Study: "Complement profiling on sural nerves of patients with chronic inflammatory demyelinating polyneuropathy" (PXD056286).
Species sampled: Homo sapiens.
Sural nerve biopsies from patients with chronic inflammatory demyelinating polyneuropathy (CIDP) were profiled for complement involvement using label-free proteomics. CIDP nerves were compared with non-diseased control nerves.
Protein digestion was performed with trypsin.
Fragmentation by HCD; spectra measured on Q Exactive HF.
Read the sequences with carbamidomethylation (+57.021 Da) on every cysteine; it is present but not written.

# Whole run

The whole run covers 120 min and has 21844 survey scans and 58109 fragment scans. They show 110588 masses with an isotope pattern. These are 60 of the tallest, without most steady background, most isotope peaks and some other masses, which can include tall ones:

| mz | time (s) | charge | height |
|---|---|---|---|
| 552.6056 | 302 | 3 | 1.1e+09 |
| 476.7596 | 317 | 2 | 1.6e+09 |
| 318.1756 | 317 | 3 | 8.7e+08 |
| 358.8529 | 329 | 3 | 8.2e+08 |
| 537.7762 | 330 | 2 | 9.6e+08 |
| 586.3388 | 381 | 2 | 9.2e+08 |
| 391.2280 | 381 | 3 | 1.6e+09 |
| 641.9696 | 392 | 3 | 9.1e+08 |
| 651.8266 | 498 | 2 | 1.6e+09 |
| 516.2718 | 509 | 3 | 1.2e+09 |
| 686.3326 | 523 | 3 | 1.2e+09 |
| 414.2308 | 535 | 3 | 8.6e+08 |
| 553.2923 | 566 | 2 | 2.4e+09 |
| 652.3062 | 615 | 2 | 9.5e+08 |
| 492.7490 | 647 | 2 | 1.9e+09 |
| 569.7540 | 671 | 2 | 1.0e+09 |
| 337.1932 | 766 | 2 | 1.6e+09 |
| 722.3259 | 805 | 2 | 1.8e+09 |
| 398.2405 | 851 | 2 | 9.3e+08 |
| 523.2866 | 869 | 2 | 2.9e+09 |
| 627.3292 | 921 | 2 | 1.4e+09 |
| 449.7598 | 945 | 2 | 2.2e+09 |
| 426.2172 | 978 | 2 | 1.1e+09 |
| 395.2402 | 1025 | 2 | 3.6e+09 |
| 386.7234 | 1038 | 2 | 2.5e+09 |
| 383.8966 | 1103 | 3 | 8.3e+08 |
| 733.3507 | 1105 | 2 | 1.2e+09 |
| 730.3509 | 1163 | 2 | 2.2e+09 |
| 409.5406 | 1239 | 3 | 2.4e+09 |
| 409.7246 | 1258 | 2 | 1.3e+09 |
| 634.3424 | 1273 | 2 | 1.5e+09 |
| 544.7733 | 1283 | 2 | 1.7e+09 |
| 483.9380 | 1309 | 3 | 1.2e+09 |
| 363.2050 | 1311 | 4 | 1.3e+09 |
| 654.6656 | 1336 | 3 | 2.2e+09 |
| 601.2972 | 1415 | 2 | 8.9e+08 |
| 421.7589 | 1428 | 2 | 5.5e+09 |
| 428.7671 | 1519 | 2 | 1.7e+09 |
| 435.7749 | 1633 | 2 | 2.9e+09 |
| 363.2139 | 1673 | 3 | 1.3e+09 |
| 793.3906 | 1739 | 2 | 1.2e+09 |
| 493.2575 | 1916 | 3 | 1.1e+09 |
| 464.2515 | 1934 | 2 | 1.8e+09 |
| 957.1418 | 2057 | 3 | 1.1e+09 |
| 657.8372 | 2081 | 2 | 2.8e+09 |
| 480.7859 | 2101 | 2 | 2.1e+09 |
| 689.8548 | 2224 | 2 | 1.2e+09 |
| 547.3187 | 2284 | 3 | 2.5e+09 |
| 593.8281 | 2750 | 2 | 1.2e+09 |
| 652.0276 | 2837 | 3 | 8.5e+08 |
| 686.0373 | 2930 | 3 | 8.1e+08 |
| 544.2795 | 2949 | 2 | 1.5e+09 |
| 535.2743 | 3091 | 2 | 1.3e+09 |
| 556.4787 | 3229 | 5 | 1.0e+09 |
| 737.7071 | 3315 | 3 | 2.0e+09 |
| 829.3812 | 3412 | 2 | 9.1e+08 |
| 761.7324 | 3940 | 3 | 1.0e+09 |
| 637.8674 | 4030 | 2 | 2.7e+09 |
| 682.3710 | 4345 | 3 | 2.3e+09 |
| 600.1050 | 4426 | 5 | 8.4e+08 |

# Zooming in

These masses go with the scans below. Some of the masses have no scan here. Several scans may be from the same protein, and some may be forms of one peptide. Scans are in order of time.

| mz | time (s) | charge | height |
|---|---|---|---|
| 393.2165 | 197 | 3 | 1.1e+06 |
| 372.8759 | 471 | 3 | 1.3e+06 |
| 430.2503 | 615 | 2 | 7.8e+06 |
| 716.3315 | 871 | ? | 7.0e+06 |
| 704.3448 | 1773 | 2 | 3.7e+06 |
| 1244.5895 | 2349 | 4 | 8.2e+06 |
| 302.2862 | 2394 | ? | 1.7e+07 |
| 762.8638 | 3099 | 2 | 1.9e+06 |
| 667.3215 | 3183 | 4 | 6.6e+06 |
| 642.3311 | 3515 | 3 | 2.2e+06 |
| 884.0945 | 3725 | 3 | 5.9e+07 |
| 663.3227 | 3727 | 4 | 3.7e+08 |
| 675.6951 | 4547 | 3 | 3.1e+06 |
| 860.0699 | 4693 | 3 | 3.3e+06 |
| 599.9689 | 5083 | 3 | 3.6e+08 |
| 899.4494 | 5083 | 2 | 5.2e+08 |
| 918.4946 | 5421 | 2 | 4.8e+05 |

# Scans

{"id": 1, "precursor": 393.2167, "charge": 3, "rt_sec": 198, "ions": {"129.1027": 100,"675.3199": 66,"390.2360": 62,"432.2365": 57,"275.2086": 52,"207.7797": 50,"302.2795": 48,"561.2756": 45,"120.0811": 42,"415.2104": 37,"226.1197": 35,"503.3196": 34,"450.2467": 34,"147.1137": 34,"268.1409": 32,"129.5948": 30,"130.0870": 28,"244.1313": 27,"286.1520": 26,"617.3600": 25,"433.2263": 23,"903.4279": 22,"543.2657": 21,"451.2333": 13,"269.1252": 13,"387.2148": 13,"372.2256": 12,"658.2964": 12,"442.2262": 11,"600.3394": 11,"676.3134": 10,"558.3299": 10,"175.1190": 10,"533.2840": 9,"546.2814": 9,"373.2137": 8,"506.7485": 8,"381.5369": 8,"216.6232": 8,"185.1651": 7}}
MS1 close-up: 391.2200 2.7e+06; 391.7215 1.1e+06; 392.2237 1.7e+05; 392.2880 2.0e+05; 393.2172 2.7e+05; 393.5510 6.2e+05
Identified fragments:
  120.0811 immonium F
  129.1027 y1-H2O
  129.5948 y2-NH3++
  130.0870 y1-NH3
  147.1137 y1
  244.1313 internal DK
  268.1409 b2-H2O
  269.1252 b2-NH3
  275.2086 y2
  286.1520 b2
  372.2256 y3-H2O
  373.2137 y6++
  387.2148 precursor-H2O+++
  390.2360 y3
  415.2104 b3-H2O
  432.2365 internal RFQ
  433.2263 b3
  503.3196 y4
  533.2840 a4
  543.2657 b4-H2O
  546.2814 internal RFQN
  561.2756 b4
  600.3394 y5-NH3
  617.3600 y5
  658.2964 b5-NH3
  675.3199 b5
  903.4279 b7
Possible identities:
- ERFQNLDKK [0.99]
Source protein: Actin-related protein 2/3 complex subunit 1B (ARPC1B, O15143)

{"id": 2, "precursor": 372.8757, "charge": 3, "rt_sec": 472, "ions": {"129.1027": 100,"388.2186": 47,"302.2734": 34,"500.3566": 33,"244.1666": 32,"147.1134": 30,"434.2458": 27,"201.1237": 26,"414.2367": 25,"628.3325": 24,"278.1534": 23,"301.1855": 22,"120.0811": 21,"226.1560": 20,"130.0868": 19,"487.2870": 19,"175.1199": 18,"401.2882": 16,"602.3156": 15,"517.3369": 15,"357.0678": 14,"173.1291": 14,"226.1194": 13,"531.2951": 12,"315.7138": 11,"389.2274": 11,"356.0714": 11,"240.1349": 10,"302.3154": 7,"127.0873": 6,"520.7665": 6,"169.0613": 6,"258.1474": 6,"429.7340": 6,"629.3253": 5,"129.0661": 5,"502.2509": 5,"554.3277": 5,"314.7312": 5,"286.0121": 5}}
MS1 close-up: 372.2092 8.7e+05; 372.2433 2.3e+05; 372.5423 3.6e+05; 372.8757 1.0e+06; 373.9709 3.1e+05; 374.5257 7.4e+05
Identified fragments:
  129.1027 y1-H2O
  130.0868 y1-NH3
  147.1134 y1
  226.1560 b2
  278.1534 y2
  434.2458 y4
  554.3277 b5
Possible identities:
- KPLNTEGVMK [0.99]
Source protein: Coagulation factor XIII A chain (F13A1, P00488)

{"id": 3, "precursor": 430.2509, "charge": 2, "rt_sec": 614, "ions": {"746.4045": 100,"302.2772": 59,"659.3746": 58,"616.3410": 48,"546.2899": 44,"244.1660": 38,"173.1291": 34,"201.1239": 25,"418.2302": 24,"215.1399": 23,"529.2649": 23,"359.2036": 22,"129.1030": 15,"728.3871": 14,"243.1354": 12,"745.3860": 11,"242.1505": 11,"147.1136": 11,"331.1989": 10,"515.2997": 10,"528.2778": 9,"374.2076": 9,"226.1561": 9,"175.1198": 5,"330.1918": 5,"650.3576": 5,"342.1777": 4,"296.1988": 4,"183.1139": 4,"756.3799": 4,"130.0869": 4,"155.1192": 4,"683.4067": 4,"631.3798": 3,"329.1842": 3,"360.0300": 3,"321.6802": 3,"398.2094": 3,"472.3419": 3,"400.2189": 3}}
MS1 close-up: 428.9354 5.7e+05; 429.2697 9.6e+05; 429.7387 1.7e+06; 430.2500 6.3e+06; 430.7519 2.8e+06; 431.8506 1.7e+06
Identified fragments:
  129.1030 y1-H2O
  130.0869 y1-NH3
  147.1136 y1
  173.1291 a2
  183.1139 b2-H2O
  201.1239 b2
  226.1561 y2-H2O
  242.1505 internal IQ
  244.1660 y2
  296.1988 b3-H2O
  321.6802 y6-NH3++
  329.1842 internal SIQ
  330.1918 y6++
  331.1989 y3
  400.2189 y4-H2O
  418.2302 y4
  528.2778 y5-H2O
  529.2649 y5-NH3
  546.2899 y5
  659.3746 y6
  728.3871 y7-H2O
  746.4045 y7
Possible identities:
- LSIQSSPK [0.99]
Source protein: Coagulation factor XIII A chain (F13A1, P00488)

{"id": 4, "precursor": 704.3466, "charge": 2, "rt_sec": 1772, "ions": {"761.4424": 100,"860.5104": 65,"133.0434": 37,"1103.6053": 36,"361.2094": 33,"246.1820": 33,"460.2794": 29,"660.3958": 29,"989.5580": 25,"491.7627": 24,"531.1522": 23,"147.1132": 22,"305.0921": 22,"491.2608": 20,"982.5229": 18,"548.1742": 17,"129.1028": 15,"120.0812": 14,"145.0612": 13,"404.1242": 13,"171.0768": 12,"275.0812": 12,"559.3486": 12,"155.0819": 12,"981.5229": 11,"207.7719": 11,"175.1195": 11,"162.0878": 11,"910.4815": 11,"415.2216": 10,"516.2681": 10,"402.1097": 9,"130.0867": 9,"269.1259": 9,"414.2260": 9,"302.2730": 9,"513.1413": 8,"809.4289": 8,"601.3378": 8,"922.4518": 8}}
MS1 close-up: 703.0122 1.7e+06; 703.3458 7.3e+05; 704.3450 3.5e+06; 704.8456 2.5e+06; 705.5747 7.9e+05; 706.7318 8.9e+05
Identified fragments:
  129.1028 y1-H2O
  130.0867 y1-NH3
  133.0434 immonium C(cam)
  145.0612 b2
  147.1132 y1
  246.1820 y2
  275.0812 internal CN
  305.0921 b3
  361.2094 y3
  402.1097 b4-NH3
  404.1242 internal CNE
  415.2216 internal TVVD
  460.2794 y4
  531.1522 b5-NH3
  548.1742 b5
  559.3486 y5
  660.3958 y6
  761.4424 y7
  860.5104 y8
  989.5580 y9
  1103.6053 y10
Possible identities:
- SGCNEVTTVVDVK [0.99]
Source protein: Secreted frizzled-related protein 4 (SFRP4, Q6FHJ7)

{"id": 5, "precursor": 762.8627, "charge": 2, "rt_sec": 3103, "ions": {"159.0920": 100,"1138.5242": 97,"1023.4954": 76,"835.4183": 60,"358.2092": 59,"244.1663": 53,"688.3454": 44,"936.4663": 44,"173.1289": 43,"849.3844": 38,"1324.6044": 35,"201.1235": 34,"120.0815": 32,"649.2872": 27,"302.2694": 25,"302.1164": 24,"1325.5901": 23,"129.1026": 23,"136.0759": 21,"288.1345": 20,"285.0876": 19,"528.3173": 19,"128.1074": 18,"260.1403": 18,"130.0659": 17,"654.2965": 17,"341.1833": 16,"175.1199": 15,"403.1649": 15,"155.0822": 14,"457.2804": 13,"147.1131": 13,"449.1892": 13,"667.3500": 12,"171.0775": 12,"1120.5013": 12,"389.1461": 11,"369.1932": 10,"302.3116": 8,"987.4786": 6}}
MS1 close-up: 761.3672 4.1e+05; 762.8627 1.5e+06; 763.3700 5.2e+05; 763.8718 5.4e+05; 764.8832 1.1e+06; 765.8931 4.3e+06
Identified fragments:
  120.0815 immonium F
  129.1026 y1-H2O
  147.1131 y1
  159.0920 immonium W
  173.1289 a2
  201.1235 b2
  244.1663 y2
  260.1403 internal TW-CO
  288.1345 internal TW
  302.1164 internal WD
  341.1833 y3-NH3
  358.2092 y3
  369.1932 b3-H2O
  389.1461 internal WDS
  403.1649 internal TWD
  457.2804 y4
  528.3173 y5
  654.2965 y11-NH3++
  688.3454 y6
  835.4183 y7
  936.4663 y8
  1023.4954 y9
  1120.5013 y10-H2O
  1138.5242 y10
  1324.6044 y11
Possible identities:
- VTWDSTFCAVNPK [0.99]
Source protein: Coronin-1B (CORO1B, Q9BR76)

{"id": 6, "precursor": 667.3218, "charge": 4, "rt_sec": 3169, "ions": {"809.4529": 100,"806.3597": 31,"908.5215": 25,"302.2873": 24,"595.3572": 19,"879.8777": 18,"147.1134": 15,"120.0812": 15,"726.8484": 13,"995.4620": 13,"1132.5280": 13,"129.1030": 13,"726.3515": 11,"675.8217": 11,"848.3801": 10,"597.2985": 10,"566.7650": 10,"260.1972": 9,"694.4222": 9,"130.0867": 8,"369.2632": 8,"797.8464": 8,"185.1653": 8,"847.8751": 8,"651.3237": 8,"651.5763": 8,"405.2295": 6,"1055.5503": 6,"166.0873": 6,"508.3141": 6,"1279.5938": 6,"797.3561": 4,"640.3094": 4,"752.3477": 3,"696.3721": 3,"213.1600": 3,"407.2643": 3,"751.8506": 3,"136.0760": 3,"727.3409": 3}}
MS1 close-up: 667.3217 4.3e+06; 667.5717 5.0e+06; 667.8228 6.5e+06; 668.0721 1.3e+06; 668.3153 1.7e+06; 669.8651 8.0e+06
Identified fragments:
  120.0812 immonium F
  129.1030 y1-H2O
  130.0867 y1-NH3
  147.1134 y1
  185.1653 a2
  213.1600 b2
  260.1972 y2
  369.2632 b3
  405.2295 b7++
  407.2643 y3
  508.3141 y4
  566.7650 y9++
  595.3572 b5
  640.3094 y10++
  651.3237 precursor-CH4SO++++
  651.5763 precursor-CH4SO++++ isotope
  675.8217 y11++
  694.4222 b6
  726.3515 y12++
  726.8484 y12++ isotope
  797.3561 y13-H2O++
  797.8464 y13-NH3++
  806.3597 y13++
  809.4529 b7
  847.8751 y14-CH4SO++
  848.3801 y14-CH4SO++ isotope
  879.8777 y14++
  908.5215 b8
  995.4620 y8
  1055.5503 b9
  1132.5280 y9
  1279.5938 y10
Possible identities:
- LVRPEVDVM[Oxidation]CTAFHDNEETFLK [0.99]
Source protein: Albumin (ALB, P02768)

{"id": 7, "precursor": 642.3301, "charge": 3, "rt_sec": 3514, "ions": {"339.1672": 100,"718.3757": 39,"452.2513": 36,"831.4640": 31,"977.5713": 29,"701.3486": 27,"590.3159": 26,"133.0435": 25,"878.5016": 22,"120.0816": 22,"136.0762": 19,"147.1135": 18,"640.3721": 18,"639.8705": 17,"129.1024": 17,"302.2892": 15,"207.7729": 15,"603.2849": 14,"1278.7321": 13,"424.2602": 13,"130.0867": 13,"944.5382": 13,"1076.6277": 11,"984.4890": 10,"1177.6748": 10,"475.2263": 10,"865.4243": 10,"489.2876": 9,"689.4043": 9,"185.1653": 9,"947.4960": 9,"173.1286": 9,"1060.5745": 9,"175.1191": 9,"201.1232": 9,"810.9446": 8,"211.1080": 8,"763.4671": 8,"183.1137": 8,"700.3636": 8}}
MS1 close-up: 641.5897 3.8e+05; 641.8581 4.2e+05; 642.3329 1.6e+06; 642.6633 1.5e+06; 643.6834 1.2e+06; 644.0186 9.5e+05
Compared with scan 4, this peptide measures about 517.29 Da heavier. The peaks in common include scan 4's y1. Moved by the same mass: that scan's y2 to 763.4671 (y6 here), y3 to 878.5016 (y7 here), y4 to 977.5713 (y8 here), y5 to 1076.6277 (y9 here), y6 to 1177.6748 (y10 here).
Identified fragments:
  120.0816 immonium F
  129.1024 y1-H2O
  130.0867 y1-NH3
  133.0435 immonium C(cam)
  147.1135 y1
  489.2876 y8++
  639.8705 y11++
  640.3721 y11++ isotope
  689.4043 y12++
  763.4671 y6
  810.9446 y14++
  878.5016 y7
  977.5713 y8
  1076.6277 y9
  1177.6748 y10
  1278.7321 y11
Possible identities:
- SGCNEVTTVVDVKEIFK [0.99]
Source protein: Secreted frizzled-related protein 4 (SFRP4, Q6FHJ7)

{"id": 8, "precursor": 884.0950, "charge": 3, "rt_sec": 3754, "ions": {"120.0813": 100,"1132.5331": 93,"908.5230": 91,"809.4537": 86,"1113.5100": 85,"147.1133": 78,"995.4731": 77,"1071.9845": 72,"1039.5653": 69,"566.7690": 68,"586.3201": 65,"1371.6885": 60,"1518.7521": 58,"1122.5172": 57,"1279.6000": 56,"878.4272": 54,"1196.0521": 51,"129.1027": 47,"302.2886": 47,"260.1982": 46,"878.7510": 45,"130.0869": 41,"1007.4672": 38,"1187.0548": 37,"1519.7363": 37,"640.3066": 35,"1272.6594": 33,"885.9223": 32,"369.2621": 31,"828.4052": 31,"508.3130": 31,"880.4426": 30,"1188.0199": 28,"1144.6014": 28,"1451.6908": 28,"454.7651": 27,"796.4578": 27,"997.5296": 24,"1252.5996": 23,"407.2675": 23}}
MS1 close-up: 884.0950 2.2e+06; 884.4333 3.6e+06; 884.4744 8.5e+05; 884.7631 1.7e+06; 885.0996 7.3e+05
Relative to scan 6, the neutral mass is about 15.99 Da lighter. Shared peaks include scan 6's y2, y3, y4, y8, y9, y9++, y10 and y10++. Shifted by that mass: scan 6's b9 to 1039.5653.
Identified fragments:
  120.0813 immonium F
  129.1027 y1-H2O
  130.0869 y1-NH3
  147.1133 y1
  260.1982 y2
  369.2621 b3
  407.2675 y3
  454.7651 b8++
  508.3130 y4
  566.7690 y9++
  640.3066 y10++
  809.4537 b7
  828.4052 b14++
  878.4272 precursor-NH3+++
  880.4426 y7
  885.9223 b15++
  908.5230 b8
  995.4731 y8
  1007.4672 b17++
  1039.5653 b9
  1071.9845 b18++
  1113.5100 b19-H2O++
  1122.5172 b19++
  1132.5331 y9
  1196.0521 b20++
  1252.5996 b21++
  1279.6000 y10
  1371.6885 b12
  1451.6908 y12
  1518.7521 b13
Possible identities:
- LVRPEVDVMCTAFHDNEETFLK [0.99]
Source protein: Albumin (ALB, P02768)

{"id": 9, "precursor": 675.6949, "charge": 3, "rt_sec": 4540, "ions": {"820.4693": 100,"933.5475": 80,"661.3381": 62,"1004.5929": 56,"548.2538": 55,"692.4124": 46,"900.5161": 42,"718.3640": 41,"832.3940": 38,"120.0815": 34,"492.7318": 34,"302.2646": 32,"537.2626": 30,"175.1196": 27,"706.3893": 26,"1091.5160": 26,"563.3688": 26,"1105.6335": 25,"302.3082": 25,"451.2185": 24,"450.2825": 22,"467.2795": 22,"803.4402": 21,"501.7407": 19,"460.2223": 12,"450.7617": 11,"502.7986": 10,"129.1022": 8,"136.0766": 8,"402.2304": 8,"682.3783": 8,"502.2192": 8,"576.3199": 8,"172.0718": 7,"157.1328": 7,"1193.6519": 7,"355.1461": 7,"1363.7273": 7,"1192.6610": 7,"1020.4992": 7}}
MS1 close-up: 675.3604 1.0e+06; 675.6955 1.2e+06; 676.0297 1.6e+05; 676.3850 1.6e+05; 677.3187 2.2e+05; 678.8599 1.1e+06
Identified fragments: none
Possible identities: no peptide assigned

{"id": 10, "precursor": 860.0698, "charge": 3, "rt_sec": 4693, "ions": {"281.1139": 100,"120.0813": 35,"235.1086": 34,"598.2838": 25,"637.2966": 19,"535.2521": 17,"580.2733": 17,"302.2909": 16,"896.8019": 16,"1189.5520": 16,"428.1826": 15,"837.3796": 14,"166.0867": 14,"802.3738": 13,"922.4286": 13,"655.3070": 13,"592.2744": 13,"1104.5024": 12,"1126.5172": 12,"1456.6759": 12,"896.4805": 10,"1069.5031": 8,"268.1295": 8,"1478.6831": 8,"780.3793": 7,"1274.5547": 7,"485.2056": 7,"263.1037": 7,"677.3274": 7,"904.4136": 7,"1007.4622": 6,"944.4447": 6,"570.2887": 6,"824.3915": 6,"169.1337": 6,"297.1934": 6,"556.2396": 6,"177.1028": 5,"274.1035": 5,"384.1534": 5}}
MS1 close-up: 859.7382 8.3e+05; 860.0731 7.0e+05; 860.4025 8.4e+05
Identified fragments:
  120.0813 immonium F
  922.4286 b8
  1007.4622 b19++
Possible identities:
- DKFSKCGVMASSGLCQSVAASCAR picked at isotope +1 [0.50]
- HTRTHYVDKPYYCKMPGCHK [0.10]
- something else [0.40]
Source protein: Microfibrillar-associated protein 2 (MFAP2, P55001), if the peptide is right

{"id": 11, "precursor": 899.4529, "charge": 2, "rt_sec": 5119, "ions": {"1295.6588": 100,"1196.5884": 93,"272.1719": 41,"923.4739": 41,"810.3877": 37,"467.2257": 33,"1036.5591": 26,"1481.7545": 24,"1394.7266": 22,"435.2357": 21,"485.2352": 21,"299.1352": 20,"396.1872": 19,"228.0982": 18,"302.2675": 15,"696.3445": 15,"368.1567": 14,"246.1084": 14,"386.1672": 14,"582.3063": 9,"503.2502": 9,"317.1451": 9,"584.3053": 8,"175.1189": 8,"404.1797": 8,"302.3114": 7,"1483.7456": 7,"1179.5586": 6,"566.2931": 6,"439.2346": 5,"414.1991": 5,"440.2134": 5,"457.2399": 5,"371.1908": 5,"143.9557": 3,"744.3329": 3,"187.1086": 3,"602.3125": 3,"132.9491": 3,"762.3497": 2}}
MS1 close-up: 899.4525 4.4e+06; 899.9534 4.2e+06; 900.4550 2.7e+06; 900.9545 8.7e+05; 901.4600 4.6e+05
Identified fragments:
  175.1189 y1
  187.1086 internal SV
  228.0982 b3-H2O
  246.1084 b3
  272.1719 y2
  299.1352 b4-H2O
  317.1451 b4
  386.1672 b5-H2O
  404.1797 b5
  435.2357 y3
  485.2352 b6-H2O
  503.2502 b6
  582.3063 y4
  584.3053 b7-H2O
  602.3125 b7
  696.3445 y5
  744.3329 b8-H2O
  762.3497 b8
  810.3877 y6
  923.4739 y7
  1036.5591 y8
  1179.5586 y9-NH3
  1196.5884 y9
  1295.6588 y10
  1394.7266 y11
  1481.7545 y12
Possible identities:
- SGTASVVCLLNNFYPR [0.99]
Source protein: Immunoglobulin kappa light chain (P0DOX7) (or a close relative)

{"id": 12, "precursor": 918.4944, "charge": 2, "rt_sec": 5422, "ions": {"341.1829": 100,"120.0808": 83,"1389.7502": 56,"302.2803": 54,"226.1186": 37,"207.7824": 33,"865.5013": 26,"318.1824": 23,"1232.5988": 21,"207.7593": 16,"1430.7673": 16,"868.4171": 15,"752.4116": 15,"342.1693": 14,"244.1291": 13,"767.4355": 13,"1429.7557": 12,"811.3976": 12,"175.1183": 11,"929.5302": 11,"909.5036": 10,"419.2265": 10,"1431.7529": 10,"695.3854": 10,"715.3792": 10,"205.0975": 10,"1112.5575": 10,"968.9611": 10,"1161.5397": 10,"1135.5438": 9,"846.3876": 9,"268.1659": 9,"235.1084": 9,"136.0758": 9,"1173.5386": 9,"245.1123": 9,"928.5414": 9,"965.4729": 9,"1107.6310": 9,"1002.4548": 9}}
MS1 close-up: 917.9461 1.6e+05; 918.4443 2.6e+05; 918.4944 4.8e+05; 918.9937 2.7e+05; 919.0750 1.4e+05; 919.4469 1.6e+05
Identified fragments:
  120.0808 immonium F
  136.0758 immonium Y
  205.0975 b2
  318.1824 b3
  695.3854 y12++
  752.4116 y6
  865.5013 y7
  909.5036 precursor-H2O++
  1107.6310 y9
  1389.7502 y12
Possible identities:
- FGIEPNAELIYEVTLK [0.90]
Source protein: Peptidyl-prolyl cis-trans isomerase FKBP5 (FKBP5, Q13451)

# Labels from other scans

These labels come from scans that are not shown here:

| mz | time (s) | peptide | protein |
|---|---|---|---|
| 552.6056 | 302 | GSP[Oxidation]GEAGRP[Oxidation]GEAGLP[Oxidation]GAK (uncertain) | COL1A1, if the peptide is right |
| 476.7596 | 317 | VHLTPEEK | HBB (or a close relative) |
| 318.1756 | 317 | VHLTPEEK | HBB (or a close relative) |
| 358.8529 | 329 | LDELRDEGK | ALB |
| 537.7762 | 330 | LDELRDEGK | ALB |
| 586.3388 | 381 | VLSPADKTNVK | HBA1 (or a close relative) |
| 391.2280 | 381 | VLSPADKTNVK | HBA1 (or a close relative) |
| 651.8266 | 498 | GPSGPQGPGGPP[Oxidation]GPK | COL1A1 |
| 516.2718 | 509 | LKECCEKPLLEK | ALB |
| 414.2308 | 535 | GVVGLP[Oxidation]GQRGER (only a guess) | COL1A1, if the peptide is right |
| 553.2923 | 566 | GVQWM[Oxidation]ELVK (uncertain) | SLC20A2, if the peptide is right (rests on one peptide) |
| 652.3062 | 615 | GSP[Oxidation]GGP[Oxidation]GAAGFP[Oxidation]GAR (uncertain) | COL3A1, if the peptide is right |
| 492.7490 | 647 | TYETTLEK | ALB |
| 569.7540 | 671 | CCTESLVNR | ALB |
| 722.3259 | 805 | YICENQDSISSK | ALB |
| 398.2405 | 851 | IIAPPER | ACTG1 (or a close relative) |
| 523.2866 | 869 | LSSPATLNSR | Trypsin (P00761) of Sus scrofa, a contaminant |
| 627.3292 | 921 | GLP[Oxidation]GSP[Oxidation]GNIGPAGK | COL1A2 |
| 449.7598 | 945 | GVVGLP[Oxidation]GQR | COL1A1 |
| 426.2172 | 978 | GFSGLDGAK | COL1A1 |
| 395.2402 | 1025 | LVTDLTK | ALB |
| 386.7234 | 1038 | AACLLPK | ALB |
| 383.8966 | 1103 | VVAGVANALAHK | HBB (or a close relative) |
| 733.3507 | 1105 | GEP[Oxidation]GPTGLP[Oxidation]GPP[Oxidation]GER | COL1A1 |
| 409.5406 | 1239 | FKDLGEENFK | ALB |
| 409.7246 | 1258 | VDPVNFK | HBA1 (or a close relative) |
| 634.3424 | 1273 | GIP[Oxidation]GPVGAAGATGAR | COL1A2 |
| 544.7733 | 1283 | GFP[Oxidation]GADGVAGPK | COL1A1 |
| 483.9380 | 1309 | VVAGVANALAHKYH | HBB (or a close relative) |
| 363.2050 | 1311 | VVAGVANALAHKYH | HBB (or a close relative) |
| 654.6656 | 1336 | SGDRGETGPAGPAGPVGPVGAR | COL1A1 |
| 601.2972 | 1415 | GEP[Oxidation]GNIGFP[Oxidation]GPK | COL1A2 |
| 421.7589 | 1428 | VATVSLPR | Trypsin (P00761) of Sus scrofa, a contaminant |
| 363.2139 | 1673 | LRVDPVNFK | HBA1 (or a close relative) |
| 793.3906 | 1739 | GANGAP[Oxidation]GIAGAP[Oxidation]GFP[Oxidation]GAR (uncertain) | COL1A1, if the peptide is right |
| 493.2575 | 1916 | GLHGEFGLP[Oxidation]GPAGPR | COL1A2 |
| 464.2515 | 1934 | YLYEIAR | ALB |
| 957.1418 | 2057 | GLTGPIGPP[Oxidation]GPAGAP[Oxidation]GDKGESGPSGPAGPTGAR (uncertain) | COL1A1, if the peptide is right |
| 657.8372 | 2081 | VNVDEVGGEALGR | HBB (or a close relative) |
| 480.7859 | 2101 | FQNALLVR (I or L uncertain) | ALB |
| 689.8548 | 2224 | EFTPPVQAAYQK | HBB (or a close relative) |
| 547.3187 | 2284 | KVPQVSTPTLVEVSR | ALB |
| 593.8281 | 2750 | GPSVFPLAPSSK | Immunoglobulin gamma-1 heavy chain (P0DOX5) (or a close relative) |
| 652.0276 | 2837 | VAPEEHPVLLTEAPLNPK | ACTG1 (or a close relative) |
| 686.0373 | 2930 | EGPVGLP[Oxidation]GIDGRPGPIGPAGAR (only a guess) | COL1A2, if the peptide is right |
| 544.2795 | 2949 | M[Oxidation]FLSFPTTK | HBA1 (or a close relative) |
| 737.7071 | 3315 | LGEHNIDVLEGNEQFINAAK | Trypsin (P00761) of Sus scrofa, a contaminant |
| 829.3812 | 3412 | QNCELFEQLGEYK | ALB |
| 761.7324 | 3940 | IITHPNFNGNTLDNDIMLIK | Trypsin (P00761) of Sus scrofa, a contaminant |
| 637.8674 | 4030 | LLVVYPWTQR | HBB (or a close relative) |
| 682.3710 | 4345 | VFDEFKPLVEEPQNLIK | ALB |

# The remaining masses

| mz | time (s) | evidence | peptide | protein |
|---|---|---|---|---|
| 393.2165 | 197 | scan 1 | ERFQNLDKK | ARPC1B |
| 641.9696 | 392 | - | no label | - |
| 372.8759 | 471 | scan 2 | KPLNTEGVMK | F13A1 |
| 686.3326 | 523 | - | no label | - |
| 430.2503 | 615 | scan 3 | LSIQSSPK | F13A1 |
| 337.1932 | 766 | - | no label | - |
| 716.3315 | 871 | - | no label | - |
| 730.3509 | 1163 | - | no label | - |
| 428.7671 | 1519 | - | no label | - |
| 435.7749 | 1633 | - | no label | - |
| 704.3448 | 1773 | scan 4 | SGCNEVTTVVDVK | SFRP4 |
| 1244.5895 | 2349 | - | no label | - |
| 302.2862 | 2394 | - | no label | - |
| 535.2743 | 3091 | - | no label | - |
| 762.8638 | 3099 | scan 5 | VTWDSTFCAVNPK | CORO1B |
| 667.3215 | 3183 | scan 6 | LVRPEVDVM[Oxidation]CTAFHDNEETFLK | ALB |
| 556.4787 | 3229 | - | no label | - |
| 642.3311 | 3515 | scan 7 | SGCNEVTTVVDVKEIFK | SFRP4 |
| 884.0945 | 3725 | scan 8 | LVRPEVDVMCTAFHDNEETFLK | ALB |
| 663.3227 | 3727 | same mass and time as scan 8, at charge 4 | LVRPEVDVMCTAFHDNEETFLK | ALB |
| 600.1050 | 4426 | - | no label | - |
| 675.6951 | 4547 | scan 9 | no label | - |
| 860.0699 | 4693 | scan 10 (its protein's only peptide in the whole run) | DKFSKCGVMASSGLCQSVAASCAR picked at isotope +1 (only a guess) | MFAP2, if the peptide is right (rests on one peptide) |
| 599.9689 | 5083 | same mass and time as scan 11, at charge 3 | SGTASVVCLLNNFYPR | Immunoglobulin kappa light chain (P0DOX7) (or a close relative) |
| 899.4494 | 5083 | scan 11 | SGTASVVCLLNNFYPR | Immunoglobulin kappa light chain (P0DOX7) (or a close relative) |
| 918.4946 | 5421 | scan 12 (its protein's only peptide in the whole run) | FGIEPNAELIYEVTLK | FKBP5 (rests on one peptide) |

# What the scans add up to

- Scans 2 and 3: 2 peptides of Coagulation factor XIII A chain (F13A1, P00488). These scans cover residues 145-152 and 505-514 of its 732 residues.
- Scans 4 and 7: 2 peptides of Secreted frizzled-related protein 4 (SFRP4, Q6FHJ7). These scans cover residues 209-225 of its 346 residues.